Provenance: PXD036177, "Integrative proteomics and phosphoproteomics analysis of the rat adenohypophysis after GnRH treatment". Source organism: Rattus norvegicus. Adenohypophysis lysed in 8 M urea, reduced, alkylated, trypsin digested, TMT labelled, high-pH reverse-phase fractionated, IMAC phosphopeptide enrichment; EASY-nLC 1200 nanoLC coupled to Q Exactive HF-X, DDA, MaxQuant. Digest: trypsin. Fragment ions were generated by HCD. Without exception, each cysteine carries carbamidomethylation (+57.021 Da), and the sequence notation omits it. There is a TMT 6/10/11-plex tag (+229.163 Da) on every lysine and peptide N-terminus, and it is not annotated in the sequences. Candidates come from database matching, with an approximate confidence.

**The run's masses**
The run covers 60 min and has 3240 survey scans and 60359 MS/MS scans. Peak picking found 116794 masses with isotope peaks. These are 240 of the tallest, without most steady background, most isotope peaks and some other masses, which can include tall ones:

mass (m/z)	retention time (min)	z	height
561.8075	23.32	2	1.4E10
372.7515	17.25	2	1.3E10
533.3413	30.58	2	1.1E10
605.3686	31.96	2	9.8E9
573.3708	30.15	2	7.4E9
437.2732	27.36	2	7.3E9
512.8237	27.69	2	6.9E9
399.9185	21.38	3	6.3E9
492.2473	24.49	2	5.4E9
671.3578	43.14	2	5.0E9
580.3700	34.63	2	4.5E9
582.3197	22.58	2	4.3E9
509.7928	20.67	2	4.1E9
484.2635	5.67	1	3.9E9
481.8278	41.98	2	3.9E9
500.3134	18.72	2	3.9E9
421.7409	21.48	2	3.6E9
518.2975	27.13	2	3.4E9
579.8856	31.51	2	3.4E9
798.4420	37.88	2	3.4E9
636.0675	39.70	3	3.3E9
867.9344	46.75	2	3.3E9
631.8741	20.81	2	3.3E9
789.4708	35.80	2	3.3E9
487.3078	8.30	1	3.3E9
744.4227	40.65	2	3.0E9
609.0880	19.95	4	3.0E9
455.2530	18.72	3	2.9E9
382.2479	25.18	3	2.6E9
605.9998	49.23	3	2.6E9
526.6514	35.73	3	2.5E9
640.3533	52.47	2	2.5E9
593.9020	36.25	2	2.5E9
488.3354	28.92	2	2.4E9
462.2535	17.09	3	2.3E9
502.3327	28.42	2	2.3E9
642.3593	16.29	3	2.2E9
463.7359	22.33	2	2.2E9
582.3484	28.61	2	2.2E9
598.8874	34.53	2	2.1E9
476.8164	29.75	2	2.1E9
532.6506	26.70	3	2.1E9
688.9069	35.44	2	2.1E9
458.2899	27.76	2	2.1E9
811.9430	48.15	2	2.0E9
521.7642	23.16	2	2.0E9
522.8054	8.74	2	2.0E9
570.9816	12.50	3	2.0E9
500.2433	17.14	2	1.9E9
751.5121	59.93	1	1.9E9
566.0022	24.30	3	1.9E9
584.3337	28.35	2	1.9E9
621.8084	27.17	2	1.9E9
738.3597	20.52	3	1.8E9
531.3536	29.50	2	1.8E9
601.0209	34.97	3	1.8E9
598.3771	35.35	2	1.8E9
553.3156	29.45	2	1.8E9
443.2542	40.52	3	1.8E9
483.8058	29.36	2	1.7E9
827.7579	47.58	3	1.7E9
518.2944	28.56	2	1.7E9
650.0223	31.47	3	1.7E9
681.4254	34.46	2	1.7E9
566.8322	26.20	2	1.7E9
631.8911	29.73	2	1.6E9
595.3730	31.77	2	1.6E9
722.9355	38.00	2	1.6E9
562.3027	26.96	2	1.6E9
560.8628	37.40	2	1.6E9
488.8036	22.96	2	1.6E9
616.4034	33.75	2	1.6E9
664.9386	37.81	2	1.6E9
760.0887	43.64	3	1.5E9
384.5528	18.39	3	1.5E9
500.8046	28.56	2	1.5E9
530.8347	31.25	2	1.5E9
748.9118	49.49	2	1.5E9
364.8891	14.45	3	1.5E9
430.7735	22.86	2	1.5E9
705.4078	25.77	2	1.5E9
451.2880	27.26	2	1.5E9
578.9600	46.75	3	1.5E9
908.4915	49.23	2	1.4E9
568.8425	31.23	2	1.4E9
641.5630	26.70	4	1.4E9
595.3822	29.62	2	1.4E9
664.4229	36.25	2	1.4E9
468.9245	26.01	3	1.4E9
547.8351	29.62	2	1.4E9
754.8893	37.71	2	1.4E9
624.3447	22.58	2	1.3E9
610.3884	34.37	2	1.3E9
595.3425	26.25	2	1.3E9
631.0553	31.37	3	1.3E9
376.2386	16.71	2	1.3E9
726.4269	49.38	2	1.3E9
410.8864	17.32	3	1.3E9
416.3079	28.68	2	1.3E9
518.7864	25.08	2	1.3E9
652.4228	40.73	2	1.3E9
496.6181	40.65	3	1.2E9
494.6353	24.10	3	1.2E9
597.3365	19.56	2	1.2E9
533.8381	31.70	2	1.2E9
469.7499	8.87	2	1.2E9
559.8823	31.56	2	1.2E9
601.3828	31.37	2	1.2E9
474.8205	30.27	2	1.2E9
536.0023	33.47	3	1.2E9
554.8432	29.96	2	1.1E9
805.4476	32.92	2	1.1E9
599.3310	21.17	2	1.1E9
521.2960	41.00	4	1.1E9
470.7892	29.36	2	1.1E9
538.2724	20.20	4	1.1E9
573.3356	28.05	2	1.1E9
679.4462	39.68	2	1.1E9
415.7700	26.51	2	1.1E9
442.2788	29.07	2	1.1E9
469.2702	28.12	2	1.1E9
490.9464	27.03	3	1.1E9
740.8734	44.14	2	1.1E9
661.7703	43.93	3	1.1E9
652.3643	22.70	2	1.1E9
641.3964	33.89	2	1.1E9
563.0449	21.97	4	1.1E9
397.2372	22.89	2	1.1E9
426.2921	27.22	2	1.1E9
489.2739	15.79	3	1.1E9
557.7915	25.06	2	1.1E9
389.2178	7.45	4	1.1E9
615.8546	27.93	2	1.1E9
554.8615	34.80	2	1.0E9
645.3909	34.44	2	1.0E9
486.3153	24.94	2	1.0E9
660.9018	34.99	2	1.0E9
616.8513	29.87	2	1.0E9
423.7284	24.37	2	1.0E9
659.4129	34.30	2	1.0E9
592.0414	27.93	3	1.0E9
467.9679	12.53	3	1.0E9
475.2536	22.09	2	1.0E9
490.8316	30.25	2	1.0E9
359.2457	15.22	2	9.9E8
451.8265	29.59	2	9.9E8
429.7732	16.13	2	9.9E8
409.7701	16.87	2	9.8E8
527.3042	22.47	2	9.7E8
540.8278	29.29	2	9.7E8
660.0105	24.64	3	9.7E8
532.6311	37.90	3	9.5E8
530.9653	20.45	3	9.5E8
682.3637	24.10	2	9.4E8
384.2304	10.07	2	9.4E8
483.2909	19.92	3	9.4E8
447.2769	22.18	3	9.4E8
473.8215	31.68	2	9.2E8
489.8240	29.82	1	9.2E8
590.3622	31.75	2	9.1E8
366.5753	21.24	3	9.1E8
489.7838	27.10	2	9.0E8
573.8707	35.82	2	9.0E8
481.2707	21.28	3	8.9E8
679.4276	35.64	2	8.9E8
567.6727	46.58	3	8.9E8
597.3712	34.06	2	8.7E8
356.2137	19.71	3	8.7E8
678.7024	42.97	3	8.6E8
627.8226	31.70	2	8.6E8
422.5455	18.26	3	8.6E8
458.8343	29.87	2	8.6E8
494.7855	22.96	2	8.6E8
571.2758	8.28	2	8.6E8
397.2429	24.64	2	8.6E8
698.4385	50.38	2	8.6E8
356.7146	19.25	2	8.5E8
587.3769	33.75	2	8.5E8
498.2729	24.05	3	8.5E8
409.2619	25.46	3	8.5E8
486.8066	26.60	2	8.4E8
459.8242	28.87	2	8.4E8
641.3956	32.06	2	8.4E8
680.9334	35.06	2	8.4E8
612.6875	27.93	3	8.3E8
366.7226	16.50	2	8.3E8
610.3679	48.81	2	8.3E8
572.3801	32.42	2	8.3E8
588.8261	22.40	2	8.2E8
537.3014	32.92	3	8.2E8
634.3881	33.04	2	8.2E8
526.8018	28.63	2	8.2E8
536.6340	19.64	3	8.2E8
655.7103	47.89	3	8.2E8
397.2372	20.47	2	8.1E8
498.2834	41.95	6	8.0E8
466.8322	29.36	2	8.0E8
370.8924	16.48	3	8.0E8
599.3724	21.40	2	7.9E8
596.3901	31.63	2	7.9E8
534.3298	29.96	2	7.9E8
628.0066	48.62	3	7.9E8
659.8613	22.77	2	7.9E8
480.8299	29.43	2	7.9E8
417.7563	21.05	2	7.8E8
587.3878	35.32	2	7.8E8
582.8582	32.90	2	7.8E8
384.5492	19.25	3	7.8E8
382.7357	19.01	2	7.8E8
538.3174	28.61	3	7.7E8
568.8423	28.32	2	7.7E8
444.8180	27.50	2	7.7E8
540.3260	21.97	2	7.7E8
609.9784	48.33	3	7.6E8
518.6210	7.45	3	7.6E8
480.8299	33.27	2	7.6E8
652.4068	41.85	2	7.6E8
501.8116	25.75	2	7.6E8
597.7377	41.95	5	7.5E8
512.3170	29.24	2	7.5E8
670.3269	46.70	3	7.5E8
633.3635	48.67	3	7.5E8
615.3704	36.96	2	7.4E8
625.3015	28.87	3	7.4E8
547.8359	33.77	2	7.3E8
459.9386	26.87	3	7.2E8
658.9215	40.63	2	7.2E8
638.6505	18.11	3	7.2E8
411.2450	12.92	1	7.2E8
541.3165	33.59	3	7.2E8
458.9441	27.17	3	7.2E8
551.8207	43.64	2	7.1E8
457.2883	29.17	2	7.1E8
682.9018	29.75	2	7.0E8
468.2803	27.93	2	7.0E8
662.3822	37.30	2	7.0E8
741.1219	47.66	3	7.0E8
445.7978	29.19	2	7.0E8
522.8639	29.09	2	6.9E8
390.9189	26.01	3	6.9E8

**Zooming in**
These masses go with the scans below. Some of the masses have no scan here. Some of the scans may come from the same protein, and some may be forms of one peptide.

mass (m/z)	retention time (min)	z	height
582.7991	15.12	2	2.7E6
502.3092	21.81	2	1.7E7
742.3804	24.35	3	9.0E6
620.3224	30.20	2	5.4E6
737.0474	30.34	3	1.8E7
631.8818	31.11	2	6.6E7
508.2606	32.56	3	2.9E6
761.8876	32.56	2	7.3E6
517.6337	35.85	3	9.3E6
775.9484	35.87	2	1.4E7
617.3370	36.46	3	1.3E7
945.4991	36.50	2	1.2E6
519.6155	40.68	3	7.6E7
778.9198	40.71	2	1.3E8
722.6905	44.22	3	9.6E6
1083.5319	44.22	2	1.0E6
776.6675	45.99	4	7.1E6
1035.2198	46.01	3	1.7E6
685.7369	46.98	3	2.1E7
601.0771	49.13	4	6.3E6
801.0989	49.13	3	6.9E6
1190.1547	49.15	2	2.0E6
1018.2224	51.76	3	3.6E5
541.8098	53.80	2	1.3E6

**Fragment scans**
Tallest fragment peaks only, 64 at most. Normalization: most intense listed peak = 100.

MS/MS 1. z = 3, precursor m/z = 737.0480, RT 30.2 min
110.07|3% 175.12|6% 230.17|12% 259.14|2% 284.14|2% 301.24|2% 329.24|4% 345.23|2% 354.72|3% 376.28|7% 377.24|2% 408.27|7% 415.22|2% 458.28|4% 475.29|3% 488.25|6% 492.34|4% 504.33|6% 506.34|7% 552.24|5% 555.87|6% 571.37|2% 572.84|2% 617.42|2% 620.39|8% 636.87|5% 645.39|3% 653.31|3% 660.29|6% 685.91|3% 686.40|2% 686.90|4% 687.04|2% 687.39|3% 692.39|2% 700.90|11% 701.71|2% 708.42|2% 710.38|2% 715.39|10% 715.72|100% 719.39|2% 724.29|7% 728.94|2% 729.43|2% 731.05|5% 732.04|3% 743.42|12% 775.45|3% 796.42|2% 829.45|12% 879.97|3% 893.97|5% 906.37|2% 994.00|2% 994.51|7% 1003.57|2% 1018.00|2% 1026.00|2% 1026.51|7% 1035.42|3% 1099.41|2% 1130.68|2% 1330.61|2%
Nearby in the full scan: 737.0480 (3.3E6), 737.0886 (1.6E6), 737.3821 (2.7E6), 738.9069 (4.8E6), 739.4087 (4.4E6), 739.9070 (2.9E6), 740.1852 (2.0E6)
Fragment assignments: y1 = 175.12, y4 = 552.24, y6 = 724.29, y9 = 1099.41, b1 = 329.24, b2 = 458.28, b3++ = 408.27, b5++ = 506.34, b6++ = 555.87, b7++ = 620.39, b8++ = 685.91, b9++ = 743.42, b11++ = 829.45, b12++ = 893.97, b14++ = 1018.00, y2-NH3 = 259.14, y4-CH4SO = 488.25, y6-CH4SO = 660.29, y8-CH4SO = 906.37, a1 = 301.24, p-CH4SO+++ = 715.72, p-H2O+++ = 731.05, whole tag = 230.17
Rank 1: VEKPVVEMDGDEM(ox)TR
Assignment confidence: confident, 99%
Alternative assignments: none

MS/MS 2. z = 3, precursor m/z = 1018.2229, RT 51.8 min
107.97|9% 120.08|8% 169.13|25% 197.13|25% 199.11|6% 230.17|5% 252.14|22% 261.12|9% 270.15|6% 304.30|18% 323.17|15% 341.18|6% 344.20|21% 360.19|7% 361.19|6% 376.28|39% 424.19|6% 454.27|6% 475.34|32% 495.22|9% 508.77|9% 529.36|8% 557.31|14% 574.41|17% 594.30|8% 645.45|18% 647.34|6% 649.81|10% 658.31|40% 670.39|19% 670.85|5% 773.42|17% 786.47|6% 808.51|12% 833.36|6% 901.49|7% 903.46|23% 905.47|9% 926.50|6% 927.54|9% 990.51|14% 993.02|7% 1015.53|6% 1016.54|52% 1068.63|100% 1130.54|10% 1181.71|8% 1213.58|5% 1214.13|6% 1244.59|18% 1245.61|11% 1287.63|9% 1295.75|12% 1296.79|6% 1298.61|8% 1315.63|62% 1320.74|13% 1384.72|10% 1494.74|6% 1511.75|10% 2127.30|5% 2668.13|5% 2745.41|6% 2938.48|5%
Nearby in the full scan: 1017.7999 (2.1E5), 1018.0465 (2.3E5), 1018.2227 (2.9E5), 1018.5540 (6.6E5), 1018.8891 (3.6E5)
Fragment assignments: y1 = 376.28, y2 = 475.34, y3 = 574.41, y4 = 645.45, y5 = 808.51, y7 = 1068.63, y8 = 1181.71, y9 = 1295.75, b3 = 529.36, b5 = 773.42, b6 = 901.49, b7 = 1015.53, b8 = 1130.54, b9 = 1244.59, b10 = 1315.63, b12 = 1511.75, b10-NH3 = 1298.61, b12-NH3 = 1494.74, a10 = 1287.63, int(PV-CO) = 169.13, int(PV) = 197.13, int(PY) = 261.12, int(PVF) = 344.20, int(FVN) = 361.19, int(PYY) = 424.19, int(PYYA) = 495.22, int(PVFVN) = 557.31, int(PYYAV) = 594.30, int(PVFVNL) = 670.39, Imm-F = 120.08, whole tag = 230.17
Rank 1: VTVEDQNDNAPVFVNLPYYAVVK
Assignment confidence: confident, 99%
Alternative assignments: none

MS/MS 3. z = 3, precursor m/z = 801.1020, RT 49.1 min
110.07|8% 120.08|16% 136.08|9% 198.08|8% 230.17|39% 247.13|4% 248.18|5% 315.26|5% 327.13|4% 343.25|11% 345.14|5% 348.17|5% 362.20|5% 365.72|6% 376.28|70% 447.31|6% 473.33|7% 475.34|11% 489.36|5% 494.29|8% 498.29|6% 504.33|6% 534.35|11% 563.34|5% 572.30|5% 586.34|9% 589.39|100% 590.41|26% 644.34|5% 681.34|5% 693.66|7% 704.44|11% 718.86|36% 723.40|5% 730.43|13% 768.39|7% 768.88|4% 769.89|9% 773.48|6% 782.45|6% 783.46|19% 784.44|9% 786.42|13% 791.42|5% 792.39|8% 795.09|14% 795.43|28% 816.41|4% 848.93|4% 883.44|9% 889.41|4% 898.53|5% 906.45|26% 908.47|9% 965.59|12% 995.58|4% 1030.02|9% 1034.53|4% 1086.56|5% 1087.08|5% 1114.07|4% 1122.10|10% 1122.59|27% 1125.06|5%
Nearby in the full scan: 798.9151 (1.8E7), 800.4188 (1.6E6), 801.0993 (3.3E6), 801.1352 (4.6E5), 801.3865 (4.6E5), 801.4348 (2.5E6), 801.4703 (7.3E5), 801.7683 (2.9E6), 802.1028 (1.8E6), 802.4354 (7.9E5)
Fragment assignments: y1 = 376.28, y2 = 489.36, y3 = 590.41, y6 = 965.59, y13++ = 908.47, y15++ = 1030.02, b1 = 343.25, b3 = 586.34, b4 = 723.40, b4++ = 362.20, b10++ = 718.86, b11++ = 792.39, b12++ = 848.93, b13++ = 906.45, y9-NH3++ = 644.34, a1 = 315.26, p-H2O+++ = 795.09, p-NH3+++ = 795.43, Imm-H = 110.07, Imm-F = 120.08, whole tag = 230.17
Rank 1: LNEHFLNTTDFLDTIK + a sodium ion in place of a proton (+21.982 Da) (site open)
Assignment confidence: probable, 90%
Alternative assignments: none

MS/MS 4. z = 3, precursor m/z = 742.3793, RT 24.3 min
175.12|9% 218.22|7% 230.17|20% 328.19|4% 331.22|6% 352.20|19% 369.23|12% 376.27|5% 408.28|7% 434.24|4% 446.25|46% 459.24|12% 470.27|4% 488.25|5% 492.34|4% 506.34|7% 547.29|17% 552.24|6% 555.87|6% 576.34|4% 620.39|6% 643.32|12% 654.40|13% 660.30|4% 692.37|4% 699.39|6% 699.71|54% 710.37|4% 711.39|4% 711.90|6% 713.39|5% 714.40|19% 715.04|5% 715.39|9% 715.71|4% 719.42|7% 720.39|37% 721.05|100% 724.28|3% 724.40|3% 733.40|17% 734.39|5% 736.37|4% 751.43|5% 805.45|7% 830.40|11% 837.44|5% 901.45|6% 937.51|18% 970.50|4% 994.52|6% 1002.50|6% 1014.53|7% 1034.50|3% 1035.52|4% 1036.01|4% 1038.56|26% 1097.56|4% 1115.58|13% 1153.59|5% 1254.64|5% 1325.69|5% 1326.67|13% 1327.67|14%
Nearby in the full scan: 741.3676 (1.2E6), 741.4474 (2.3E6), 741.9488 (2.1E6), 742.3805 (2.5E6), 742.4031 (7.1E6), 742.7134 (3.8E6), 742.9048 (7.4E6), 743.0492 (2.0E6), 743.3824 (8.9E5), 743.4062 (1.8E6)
Relative to scan 1, the neutral mass is about 15.99 Da heavier. Shared peaks include that scan's b3++, b5++, b6++, b7++, y1, y4 and y6. Moved by the same mass, divided by the ion's charge: that scan's b9++ to 751.43, b11++ to 837.44.
Fragment assignments: y1 = 175.12, y4 = 552.24, y6 = 724.28, b3++ = 408.28, b5++ = 506.34, b6++ = 555.87, b7++ = 620.39, b9++ = 751.43, b11++ = 837.44, y4-CH4SO = 488.25, y6-CH4SO = 660.30, p-CH4SO+++ = 721.05, p-H2O+++ = 736.37, whole tag = 230.17
Rank 1: VEKPVVEM(ox)DGDEM(ox)TR
Assignment confidence: probable, 90%
Alternative assignments: none

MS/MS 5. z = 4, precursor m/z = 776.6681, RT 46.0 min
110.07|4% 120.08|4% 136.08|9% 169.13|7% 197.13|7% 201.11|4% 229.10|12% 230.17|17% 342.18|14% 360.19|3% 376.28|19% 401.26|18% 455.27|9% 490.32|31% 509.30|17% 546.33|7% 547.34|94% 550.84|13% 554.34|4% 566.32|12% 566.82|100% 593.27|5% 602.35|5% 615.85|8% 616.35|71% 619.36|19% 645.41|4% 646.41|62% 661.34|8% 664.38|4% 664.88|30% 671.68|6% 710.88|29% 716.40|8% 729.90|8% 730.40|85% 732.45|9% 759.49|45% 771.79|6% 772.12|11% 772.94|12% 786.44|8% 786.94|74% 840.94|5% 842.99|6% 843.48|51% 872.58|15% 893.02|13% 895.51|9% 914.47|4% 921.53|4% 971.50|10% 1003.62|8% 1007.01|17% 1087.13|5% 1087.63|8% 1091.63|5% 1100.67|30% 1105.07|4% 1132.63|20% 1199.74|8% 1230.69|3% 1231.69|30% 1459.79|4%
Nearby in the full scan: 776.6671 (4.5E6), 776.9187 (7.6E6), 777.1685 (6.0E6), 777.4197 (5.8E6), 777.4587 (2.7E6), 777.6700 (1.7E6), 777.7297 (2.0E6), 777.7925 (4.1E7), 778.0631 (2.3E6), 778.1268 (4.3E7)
Fragment assignments: y1 = 376.28, y2 = 490.32, y3 = 619.36, y4 = 732.45, y5 = 895.51, y7 = 1091.63, b7++ = 661.34, b8++ = 710.88, b10++ = 840.94, b11++ = 914.47, b12++ = 971.50, b13++ = 1007.01, b15++ = 1105.07, Imm-F = 120.08, Imm-Y = 136.08, whole tag = 230.17
Rank 1: CTTEENKVPYFNAPVYLENK
Assignment confidence: confident, 99%
Alternative assignments: none

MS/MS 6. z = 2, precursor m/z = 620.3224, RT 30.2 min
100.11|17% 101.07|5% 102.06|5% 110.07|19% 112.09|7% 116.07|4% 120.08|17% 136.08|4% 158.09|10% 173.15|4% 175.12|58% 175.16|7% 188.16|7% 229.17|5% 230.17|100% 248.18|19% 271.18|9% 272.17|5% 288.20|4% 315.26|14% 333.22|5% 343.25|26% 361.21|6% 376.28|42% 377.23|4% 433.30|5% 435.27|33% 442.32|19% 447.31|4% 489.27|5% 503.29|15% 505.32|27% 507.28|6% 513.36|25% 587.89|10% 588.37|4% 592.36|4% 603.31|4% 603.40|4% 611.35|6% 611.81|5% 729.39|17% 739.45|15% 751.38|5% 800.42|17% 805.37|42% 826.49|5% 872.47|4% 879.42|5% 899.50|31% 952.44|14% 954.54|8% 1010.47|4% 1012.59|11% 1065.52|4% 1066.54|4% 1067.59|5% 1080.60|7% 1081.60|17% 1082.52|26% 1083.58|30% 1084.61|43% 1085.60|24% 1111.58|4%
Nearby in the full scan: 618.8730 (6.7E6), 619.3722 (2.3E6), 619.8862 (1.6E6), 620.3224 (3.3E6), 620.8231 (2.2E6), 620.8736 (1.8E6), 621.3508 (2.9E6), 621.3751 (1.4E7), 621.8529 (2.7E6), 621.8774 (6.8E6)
Fragment assignments: y1 = 175.12, y2 = 288.20, y3 = 435.27, y6 = 751.38, y7 = 879.42, b1 = 361.21, b2 = 489.27, b3 = 603.31, b5 = 805.37, b6 = 952.44, b7 = 1065.52, y1-NH3 = 158.09, y2-NH3 = 271.18, a1 = 333.22, p-NH3++ = 611.81, Imm-Q = 101.07, Imm-R-NH3 = 112.09, Imm-F = 120.08, whole tag = 230.17
Rank 1: MQNSDFLR
Assignment confidence: confident, 98%
Alternative assignments: none

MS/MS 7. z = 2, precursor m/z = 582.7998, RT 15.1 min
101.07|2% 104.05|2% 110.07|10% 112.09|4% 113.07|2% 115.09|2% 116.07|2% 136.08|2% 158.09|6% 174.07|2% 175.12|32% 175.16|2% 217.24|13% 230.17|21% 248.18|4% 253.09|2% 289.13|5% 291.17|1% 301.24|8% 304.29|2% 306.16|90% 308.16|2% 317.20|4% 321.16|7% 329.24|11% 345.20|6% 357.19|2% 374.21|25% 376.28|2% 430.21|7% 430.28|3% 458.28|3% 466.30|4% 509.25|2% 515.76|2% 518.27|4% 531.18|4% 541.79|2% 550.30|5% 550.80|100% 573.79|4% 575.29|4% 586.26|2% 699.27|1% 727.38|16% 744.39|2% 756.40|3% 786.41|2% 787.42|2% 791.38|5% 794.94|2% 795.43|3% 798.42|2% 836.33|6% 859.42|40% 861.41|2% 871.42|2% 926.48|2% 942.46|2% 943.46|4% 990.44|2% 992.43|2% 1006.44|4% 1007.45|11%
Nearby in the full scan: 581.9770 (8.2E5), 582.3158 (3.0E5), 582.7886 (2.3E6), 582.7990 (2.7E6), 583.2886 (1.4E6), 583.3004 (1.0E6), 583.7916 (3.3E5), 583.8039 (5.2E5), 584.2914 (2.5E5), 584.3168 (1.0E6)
Fragment assignments: y1 = 175.12, y3 = 374.21, b1 = 345.20, b2 = 458.28, b5 = 791.38, y1-NH3 = 158.09, y3-NH3 = 357.19, y7-CH4SO = 756.40, b5-CH4SO = 727.38, b6-CH4SO = 798.42, b7-CH4SO = 926.48, a1 = 317.20, a2 = 430.28, p-CH4SO++ = 550.80, p-H2O++ = 573.79, Imm-Q = 101.07, Imm-M = 104.05, Imm-R-NH3 = 112.09, whole tag = 230.17
Rank 1: DLM(ox)ADAQR
Assignment confidence: probable, 95%
Alternative assignments: none

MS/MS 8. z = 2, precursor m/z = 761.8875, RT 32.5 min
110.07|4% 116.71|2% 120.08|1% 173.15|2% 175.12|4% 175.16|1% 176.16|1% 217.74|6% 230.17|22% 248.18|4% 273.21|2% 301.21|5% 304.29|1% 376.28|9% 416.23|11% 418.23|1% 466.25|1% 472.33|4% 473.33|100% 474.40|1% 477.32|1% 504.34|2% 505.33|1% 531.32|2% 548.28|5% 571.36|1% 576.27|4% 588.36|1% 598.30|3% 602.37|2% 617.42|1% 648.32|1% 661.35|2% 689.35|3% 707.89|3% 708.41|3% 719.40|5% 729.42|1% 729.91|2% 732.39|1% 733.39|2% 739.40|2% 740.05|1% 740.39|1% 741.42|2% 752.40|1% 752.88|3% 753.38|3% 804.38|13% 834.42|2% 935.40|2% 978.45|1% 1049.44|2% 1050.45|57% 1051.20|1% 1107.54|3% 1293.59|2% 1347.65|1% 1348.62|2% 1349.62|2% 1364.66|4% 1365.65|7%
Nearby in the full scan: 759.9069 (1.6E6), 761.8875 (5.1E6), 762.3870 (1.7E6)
Fragment assignments: y1 = 376.28, y2 = 473.33, y3 = 588.36, y4 = 719.40, y5 = 834.42, y7 = 1107.54, b1 = 301.21, b2 = 416.23, b3 = 576.27, b4 = 689.35, b5 = 804.38, b7 = 1050.45, a1 = 273.21, a4 = 661.35, p-H2O++ = 752.88, p-NH3++ = 753.38, whole tag = 230.17
Rank 1: ADCLDMDPK
Assignment confidence: confident, 99%
Alternative assignments: none

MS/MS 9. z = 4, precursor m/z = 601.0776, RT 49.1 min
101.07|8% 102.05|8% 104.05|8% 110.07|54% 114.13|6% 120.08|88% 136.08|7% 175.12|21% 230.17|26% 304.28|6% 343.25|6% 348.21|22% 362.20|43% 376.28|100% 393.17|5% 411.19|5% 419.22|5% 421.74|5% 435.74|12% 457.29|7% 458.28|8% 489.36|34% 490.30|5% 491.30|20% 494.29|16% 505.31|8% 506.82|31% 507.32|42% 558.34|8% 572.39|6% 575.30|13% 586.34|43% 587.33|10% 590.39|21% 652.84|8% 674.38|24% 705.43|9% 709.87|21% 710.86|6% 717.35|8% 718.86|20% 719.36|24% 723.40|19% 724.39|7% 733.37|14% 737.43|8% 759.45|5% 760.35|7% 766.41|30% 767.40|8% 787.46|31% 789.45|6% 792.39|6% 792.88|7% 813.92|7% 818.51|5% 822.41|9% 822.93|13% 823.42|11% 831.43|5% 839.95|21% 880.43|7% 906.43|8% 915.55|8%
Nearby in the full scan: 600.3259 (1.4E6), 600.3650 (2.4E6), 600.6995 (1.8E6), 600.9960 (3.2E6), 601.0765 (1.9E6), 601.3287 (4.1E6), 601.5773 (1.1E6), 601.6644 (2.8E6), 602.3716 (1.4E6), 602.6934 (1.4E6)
Same neutral mass as scan 3, in a different charge state and at about the same time. The peaks in common include scan 3's b1, b3, b4, b4++, b10++, b11++, y1 and y2.
Fragment assignments: y1 = 376.28, y2 = 489.36, y5 = 818.51, y10++ = 709.87, y11++ = 766.41, y12++ = 839.95, b1 = 343.25, b2 = 457.29, b3 = 586.34, b4 = 723.40, b4++ = 362.20, b5++ = 435.74, b10++ = 718.86, b11++ = 792.39, y3-H2O = 572.39, y12-NH3++ = 831.43, Imm-E = 102.05, Imm-H = 110.07, Imm-F = 120.08, whole tag = 230.17, b10++ M+1 = 719.36
Rank 1: LNEHFLNTTDFLDTIK + a sodium ion in place of a proton (+21.982 Da) (site open)
Assignment confidence: probable, 90%
Alternative assignments: none

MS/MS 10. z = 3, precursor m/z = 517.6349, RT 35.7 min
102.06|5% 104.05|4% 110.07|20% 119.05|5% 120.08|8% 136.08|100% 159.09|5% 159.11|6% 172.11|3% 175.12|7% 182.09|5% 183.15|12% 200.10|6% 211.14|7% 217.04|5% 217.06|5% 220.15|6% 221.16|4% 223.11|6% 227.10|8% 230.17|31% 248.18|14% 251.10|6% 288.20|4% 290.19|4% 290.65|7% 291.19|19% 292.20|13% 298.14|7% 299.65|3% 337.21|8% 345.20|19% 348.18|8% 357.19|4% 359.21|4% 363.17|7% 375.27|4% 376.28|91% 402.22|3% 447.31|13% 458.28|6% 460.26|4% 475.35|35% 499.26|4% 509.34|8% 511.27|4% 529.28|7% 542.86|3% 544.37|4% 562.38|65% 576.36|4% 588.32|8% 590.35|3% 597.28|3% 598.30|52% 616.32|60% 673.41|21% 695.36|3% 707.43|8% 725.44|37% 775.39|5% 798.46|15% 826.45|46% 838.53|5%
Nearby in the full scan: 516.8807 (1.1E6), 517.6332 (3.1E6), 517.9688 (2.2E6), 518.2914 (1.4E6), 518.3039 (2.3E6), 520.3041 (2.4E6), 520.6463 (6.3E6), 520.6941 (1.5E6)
Fragment assignments: y1 = 376.28, y2 = 475.35, y3 = 562.38, y4 = 725.44, y5 = 838.53, b1 = 345.20, b3 = 529.28, b4 = 616.32, b6 = 826.45, y3-H2O = 544.37, y4-H2O = 707.43, b3-H2O = 511.27, b4-H2O = 598.30, b5-H2O = 695.36, a4 = 588.32, a6 = 798.46, int(PL-CO) = 183.15, int(PL) = 211.14, int(YS-CO) = 223.11, int(YS) = 251.10, Imm-Y = 136.08, whole tag = 230.17
Rank 1: DPSSPLYSVK
Assignment confidence: confident, 99%
Alternative assignments: none

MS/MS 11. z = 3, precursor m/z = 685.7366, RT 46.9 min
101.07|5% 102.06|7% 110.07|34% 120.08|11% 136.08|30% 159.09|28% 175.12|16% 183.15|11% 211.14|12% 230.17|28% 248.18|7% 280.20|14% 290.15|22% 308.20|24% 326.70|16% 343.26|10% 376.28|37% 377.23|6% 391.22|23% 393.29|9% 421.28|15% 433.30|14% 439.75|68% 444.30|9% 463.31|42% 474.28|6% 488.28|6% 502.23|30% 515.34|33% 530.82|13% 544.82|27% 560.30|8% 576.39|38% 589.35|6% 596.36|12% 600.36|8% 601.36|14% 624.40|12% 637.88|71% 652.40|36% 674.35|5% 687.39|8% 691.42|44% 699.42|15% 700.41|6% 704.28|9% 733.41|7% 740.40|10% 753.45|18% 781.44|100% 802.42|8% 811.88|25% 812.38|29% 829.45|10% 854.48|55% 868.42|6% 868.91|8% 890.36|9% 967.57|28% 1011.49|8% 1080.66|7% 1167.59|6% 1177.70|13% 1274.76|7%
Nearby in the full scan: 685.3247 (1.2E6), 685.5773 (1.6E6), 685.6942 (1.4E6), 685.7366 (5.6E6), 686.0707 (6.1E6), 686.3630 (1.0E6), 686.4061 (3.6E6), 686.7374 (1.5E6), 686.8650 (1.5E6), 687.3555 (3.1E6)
Fragment assignments: y1 = 376.28, y2 = 463.31, y3 = 576.39, y4 = 691.42, y5 = 854.48, y6 = 967.57, y7 = 1080.66, y8 = 1177.70, y8++ = 589.35, y9 = 1274.76, y9++ = 637.88, b1 = 343.26, b2 = 444.30, b3 = 515.34, b4 = 652.40, b4++ = 326.70, b5 = 781.44, b5++ = 391.22, b6++ = 439.75, b7++ = 488.28, b8++ = 544.82, b9++ = 601.36, b11++ = 740.40, a4 = 624.40, a5 = 753.45, int(PL-CO) = 183.15, int(PL) = 211.14, int(PPL) = 308.20, int(PPLL) = 421.28, Imm-E = 102.06, Imm-H = 110.07, Imm-Y = 136.08, whole tag = 230.17
Rank 1: LTAHEPPLLYDLSK
Assignment confidence: confident, 99%
Alternative assignments: none

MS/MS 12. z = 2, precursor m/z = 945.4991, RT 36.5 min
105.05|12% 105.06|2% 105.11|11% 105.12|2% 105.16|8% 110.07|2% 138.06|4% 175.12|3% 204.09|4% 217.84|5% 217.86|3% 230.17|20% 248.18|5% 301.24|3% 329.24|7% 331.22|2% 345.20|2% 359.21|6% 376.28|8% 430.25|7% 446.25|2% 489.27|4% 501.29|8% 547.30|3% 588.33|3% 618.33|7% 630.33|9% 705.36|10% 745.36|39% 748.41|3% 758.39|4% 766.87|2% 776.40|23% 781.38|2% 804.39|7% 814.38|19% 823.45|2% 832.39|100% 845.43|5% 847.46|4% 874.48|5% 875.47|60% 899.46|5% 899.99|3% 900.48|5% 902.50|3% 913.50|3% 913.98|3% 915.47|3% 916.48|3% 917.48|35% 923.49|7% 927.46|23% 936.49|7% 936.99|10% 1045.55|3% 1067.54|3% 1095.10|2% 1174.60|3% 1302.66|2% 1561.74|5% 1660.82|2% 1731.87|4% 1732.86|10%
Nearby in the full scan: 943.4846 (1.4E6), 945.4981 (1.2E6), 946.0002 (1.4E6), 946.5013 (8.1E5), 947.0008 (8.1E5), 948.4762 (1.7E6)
Fragment assignments: y1 = 376.28, y6 = 823.45, y9 = 1174.60, y10 = 1302.66, y12 = 1561.74, y12++ = 781.38, b1 = 329.24, b2 = 489.27, b3 = 588.33, b7 = 1067.54, a1 = 301.24, p-H2O++ = 936.49, p-NH3++ = 936.99, whole tag = 230.17
Rank 1: VCVQTVESGAMTK with a sodium ion in place of a proton (+21.982 Da); the site is not settled
Assignment confidence: possible, 40%
Alternative assignments: none of these, possible, 60%

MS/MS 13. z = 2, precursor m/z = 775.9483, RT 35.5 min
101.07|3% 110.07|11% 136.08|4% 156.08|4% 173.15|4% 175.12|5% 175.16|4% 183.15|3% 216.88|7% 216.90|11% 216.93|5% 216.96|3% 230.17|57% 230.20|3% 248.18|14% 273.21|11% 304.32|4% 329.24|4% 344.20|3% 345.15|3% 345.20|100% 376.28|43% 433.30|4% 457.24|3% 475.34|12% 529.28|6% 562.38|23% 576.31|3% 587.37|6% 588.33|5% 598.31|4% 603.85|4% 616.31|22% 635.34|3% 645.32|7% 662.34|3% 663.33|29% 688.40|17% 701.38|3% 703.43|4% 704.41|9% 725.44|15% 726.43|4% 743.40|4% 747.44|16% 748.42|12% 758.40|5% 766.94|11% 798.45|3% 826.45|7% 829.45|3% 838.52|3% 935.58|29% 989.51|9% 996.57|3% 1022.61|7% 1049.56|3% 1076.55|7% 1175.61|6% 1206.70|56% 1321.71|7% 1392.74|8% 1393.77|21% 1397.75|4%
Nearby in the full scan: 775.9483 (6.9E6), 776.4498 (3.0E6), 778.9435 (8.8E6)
Same neutral mass as scan 10, at another charge and at about the same time. Shared peaks include that scan's b3, b4, b6, y1, y2, y3, y4 and y5.
Fragment assignments: y1 = 376.28, y2 = 475.34, y3 = 562.38, y4 = 725.44, y5 = 838.52, y6 = 935.58, y7 = 1022.61, y9 = 1206.70, y9++ = 603.85, b1 = 345.20, b3 = 529.28, b4 = 616.31, b6 = 826.45, b7 = 989.51, b8 = 1076.55, b9 = 1175.61, b4-H2O = 598.31, p-H2O++ = 766.94, int(PSSPLY) = 645.32, Imm-Y = 136.08, whole tag = 230.17
Rank 1: DPSSPLYSVK
Assignment confidence: confident, 99%
Alternative assignments: none

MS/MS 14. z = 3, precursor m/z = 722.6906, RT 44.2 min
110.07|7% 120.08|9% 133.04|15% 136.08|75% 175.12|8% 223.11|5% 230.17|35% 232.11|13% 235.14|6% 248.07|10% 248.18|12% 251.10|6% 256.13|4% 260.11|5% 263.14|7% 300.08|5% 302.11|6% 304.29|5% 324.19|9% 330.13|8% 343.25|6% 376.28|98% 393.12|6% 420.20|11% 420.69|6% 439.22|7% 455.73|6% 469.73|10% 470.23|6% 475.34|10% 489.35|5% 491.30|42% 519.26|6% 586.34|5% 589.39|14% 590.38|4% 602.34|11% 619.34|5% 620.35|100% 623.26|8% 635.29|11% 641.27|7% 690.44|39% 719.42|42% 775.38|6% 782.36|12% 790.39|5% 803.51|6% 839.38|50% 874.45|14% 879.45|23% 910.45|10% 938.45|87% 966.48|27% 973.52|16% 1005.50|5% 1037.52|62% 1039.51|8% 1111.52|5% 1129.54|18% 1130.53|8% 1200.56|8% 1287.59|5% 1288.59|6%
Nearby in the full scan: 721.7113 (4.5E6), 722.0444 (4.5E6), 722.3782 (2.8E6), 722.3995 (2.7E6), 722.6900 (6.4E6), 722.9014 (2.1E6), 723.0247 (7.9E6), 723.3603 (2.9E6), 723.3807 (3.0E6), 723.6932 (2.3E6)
Fragment assignments: y1 = 376.28, y2 = 491.30, y3 = 620.35, y4 = 719.42, y5 = 879.45, y6 = 966.48, y7 = 1129.54, b3 = 635.29, b4 = 782.36, b5 = 839.38, b6 = 938.45, b7 = 1037.52, y3-H2O = 602.34, b6-CH4SO = 874.45, b7-CH4SO = 973.52, a6 = 910.45, int(YS-CO) = 223.11, int(CV-CO) = 232.11, int(VY-CO) = 235.14, int(SC) = 248.07, int(YS) = 251.10, int(CV) = 260.11, int(VY) = 263.14, Imm-F = 120.08, Imm-C(cam) = 133.04, Imm-Y = 136.08, whole tag = 230.17
Rank 1: EM(ox)EFGVVYSCVEDK
Assignment confidence: confident, 99%
Alternative assignments: none

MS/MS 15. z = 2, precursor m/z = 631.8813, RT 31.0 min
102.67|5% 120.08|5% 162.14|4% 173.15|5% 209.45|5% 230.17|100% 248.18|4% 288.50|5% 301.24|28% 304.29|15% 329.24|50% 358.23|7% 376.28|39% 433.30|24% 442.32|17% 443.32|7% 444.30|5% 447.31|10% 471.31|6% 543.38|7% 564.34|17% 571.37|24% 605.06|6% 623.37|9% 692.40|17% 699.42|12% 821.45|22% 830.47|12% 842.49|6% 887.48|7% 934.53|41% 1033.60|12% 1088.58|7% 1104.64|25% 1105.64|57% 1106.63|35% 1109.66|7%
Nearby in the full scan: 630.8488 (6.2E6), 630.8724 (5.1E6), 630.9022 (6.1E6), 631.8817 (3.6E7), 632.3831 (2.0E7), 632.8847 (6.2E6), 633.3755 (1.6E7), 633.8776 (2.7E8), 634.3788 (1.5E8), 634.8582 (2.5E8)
Fragment assignments: y1 = 376.28, y2 = 433.30, y3 = 564.34, y4 = 692.40, y5 = 821.45, y6 = 934.53, b1 = 329.24, b2 = 442.32, b3 = 571.37, b4 = 699.42, b5 = 830.47, b6 = 887.48, a1 = 301.24, a3 = 543.38, p-NH3++ = 623.37, whole tag = 230.17
Rank 1: VIEQMGK
Assignment confidence: confident, 99%
Alternative assignments: none

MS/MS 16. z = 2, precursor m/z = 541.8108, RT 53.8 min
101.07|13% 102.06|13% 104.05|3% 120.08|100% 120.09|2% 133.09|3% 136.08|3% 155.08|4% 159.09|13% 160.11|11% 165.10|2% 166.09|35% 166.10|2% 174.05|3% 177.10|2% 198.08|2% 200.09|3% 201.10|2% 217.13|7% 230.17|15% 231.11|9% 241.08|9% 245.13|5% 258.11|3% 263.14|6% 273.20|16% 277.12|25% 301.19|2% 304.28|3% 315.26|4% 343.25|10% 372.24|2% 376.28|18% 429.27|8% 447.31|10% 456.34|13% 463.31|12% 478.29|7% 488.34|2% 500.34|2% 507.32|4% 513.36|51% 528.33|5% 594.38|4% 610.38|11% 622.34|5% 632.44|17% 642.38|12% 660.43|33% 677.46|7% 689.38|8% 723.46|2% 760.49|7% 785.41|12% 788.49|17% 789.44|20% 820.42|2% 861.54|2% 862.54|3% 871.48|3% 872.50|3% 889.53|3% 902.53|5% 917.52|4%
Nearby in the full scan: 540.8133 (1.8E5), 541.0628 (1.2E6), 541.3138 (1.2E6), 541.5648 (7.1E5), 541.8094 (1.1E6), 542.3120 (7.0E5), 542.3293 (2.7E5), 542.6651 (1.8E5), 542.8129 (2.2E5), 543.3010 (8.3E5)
Fragment assignments: y1 = 166.09, b1 = 343.25, b2 = 456.34, b3 = 513.36, b4 = 660.43, b5 = 788.49, b6 = 917.52, y2-H2O = 277.12, a1 = 315.26, a4 = 632.44, a5 = 760.49, a6 = 889.53, int(QE) = 258.11, Imm-Q = 101.07, Imm-E = 102.06, Imm-F = 120.08, whole tag = 230.17
Rank 1: LLGFQEF
Assignment confidence: confident, 98%
Alternative assignments: none

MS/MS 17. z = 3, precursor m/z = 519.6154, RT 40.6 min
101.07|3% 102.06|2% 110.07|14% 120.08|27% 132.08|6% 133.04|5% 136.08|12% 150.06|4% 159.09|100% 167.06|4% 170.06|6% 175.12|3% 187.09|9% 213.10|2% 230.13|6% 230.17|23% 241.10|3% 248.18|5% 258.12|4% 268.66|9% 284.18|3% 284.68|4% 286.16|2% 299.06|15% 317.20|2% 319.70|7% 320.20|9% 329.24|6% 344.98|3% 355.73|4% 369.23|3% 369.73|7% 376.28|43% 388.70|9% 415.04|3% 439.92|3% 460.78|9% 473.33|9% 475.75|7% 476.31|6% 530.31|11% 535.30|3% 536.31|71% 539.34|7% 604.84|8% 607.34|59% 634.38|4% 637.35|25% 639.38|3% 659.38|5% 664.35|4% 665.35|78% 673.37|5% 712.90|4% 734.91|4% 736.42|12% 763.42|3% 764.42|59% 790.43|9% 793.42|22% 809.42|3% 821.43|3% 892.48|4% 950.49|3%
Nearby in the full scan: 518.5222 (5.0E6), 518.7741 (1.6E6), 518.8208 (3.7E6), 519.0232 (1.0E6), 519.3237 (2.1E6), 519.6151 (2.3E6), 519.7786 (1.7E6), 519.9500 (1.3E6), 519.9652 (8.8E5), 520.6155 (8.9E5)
Fragment assignments: y1 = 376.28, y2 = 536.31, y2++ = 268.66, y3 = 607.34, y4 = 793.42, b1 = 317.20, b5 = 665.35, b6 = 764.42, b7 = 950.49, y4-NH3++ = 388.70, a5 = 637.35, a6 = 736.42, int(WA-CO) = 230.13, int(WA) = 258.12, int(VW) = 286.16, Imm-F = 120.08, Imm-C(cam) = 133.04, Imm-W = 159.09, whole tag = 230.17
Rank 1: SSGGFVWACK
Assignment confidence: confident, 99%
Alternative assignments: none

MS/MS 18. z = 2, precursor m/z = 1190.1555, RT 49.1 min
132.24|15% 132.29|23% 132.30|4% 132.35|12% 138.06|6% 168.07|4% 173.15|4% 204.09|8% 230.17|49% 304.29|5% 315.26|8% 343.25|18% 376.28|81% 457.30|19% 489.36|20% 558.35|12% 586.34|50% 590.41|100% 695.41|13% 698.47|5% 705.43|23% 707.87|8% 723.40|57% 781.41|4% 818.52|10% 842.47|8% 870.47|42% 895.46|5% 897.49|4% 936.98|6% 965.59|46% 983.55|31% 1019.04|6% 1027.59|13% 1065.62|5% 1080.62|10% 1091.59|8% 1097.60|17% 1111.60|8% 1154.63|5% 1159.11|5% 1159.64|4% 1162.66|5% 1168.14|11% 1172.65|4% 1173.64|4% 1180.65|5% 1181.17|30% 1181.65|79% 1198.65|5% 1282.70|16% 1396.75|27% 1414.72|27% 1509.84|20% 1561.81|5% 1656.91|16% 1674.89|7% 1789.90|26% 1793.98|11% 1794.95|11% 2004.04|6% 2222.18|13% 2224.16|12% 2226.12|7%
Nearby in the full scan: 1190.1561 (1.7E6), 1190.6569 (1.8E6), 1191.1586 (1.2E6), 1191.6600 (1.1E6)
Relative to scan 9, the neutral mass is about 21.98 Da lighter. Shared peaks include scan 9's b1, b2, b3, b4, y1, y2 and y5. Moved by the same mass, divided by the ion's charge: that scan's b10++ to 707.87, b11++ to 781.41.
Fragment assignments: y1 = 376.28, y2 = 489.36, y3 = 590.41, y4 = 705.43, y5 = 818.52, y6 = 965.59, y7 = 1080.62, y8 = 1181.65, y9 = 1282.70, y10 = 1396.75, y11 = 1509.84, y12 = 1656.91, y13 = 1793.98, y13++ = 897.49, y15++ = 1019.04, b1 = 343.25, b2 = 457.30, b3 = 586.34, b4 = 723.40, b5 = 870.47, b6 = 983.55, b7 = 1097.60, b8 = 1198.65, b10 = 1414.72, b10++ = 707.87, b11 = 1561.81, b11++ = 781.41, b12 = 1674.89, b13 = 1789.90, b13++ = 895.46, b15 = 2004.04, b8-H2O = 1180.65, b14-H2O++ = 936.98, a1 = 315.26, a3 = 558.35, a4 = 695.41, a5 = 842.47, p-H2O++ = 1181.17, whole tag = 230.17
Rank 1: LNEHFLNTTDFLDTIK
Assignment confidence: confident, 99%
Alternative assignments: none

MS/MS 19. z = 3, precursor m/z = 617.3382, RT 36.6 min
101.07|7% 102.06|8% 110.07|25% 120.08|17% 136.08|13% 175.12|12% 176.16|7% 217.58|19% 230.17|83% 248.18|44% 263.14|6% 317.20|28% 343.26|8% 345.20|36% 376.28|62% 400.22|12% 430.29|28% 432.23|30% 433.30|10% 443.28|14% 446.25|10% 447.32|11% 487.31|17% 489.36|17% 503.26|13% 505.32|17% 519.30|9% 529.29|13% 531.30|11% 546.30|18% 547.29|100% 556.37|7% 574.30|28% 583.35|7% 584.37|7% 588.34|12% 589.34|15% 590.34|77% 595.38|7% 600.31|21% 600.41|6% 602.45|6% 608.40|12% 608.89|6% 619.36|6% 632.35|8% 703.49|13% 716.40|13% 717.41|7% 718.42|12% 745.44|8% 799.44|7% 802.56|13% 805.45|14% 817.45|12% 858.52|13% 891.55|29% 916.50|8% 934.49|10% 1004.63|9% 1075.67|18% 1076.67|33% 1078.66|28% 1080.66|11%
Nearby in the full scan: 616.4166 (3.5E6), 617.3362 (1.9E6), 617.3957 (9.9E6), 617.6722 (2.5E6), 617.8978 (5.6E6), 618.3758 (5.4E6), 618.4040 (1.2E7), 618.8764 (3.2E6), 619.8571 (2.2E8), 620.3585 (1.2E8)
Fragment assignments: y1 = 376.28, y5 = 718.42, y6 = 805.45, y7 = 934.49, b3 = 588.34, b4 = 716.40, b5 = 817.45, b5-H2O = 799.44, Imm-Q = 101.07, Imm-E = 102.06, whole tag = 230.17
Rank 1: VCVQTVESGAMT(-h2o)K
Assignment confidence: unlikely, 35%
Alternative assignments: none of these, likely, 65%

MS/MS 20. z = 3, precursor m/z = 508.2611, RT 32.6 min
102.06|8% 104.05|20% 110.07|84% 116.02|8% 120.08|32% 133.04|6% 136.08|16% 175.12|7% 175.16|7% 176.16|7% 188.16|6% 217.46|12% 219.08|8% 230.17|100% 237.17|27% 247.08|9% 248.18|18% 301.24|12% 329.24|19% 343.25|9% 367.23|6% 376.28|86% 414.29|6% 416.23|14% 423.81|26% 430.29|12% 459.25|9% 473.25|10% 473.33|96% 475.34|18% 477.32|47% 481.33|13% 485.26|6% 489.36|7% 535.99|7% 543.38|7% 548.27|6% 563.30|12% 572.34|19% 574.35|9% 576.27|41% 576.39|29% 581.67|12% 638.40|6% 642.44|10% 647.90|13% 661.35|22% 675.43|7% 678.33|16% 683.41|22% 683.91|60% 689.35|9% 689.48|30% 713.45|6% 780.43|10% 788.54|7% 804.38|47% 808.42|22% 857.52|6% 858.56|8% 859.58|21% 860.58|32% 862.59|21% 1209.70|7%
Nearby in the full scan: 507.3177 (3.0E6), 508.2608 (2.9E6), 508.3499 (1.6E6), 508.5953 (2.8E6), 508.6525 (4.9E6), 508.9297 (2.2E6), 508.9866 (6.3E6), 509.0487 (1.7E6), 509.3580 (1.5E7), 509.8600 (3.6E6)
Same neutral mass as scan 8, in a different charge state and at about the same time. Recurring here: that scan's b2, b3, b4, b5, y1 and y2.
Fragment assignments: y1 = 376.28, y2 = 473.33, y2++ = 237.17, b2 = 416.23, b3 = 576.27, b4 = 689.35, b5 = 804.38, a3 = 548.27, Imm-M = 104.05, Imm-C(cam) = 133.04, whole tag = 230.17
Rank 1: ADCLDMDPK
Assignment confidence: confident, 99%
Alternative assignments: none
Another precursor seems to contribute: IACSFHVTK/3 at m/z 507.63, with b2 = 414.29, y2 = 477.32, y3 = 576.39, b4 = 661.35, y4 = 713.45, b5 = 808.42

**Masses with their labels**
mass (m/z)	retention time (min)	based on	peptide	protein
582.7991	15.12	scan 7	DLM(ox)ADAQR	Arsa
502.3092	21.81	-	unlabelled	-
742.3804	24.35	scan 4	VEKPVVEM(ox)DGDEM(ox)TR	Idh2
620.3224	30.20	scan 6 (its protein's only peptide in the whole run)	MQNSDFLR	Pih1d1 (rests on one peptide)
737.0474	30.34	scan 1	VEKPVVEMDGDEM(ox)TR	Idh2
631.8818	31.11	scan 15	VIEQMGK	Ddx19b
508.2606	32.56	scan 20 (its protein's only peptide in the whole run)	ADCLDMDPK	Ptprk (rests on one peptide)
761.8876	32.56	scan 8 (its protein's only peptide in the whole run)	ADCLDMDPK	Ptprk (rests on one peptide)
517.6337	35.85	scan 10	DPSSPLYSVK	Ddx19b
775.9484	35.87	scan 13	DPSSPLYSVK	Ddx19b
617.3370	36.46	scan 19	VCVQTVESGAMT(-h2o)K (only a guess)	Idh2, if the peptide is right
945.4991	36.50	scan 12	VCVQTVESGAMTK with a sodium ion in place of a proton (+21.982 Da); the site is not settled (only a guess)	Idh2, if the peptide is right
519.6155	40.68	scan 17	SSGGFVWACK	Idh2
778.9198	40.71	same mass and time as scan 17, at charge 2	SSGGFVWACK	Idh2
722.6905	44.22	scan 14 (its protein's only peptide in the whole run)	EM(ox)EFGVVYSCVEDK	Impa1 (rests on one peptide)
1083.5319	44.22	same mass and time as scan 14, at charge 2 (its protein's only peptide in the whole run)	EM(ox)EFGVVYSCVEDK	Impa1 (rests on one peptide)
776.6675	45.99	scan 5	CTTEENKVPYFNAPVYLENK	Gar1
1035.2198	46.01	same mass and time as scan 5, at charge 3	CTTEENKVPYFNAPVYLENK	Gar1
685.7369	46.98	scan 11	LTAHEPPLLYDLSK	Arsa
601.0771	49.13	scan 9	LNEHFLNTTDFLDTIK plus a sodium ion in place of a proton (+21.982 Da), site not determined	Idh2
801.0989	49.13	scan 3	LNEHFLNTTDFLDTIK with a sodium ion in place of a proton (+21.982 Da) (unlocalised)	Idh2
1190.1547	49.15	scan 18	LNEHFLNTTDFLDTIK	Idh2
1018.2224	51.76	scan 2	VTVEDQNDNAPVFVNLPYYAVVK	Fat1
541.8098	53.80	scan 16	LLGFQEF	Exog

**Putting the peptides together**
- Scans 1, 3, 4, 9, 17 and 18: 3 peptides of Isocitrate dehydrogenase [NADP], mitochondrial (Idh2, P56574). These scans cover residues 46-60, 300-309 and 427-442 of its 452 residues. Scans 12 and 19 may belong here too.
- Scans 7 and 11: 2 peptides of Arylsulfatase A (Arsa, F7FF93). These scans cover residues 207-214 and 420-433 of its 507 residues.
- Scans 10, 13 and 15: 2 peptides of RNA helicase (Ddx19b, A0A8I6GAE6). These scans cover residues 96-105 and 194-200 of its 492 residues.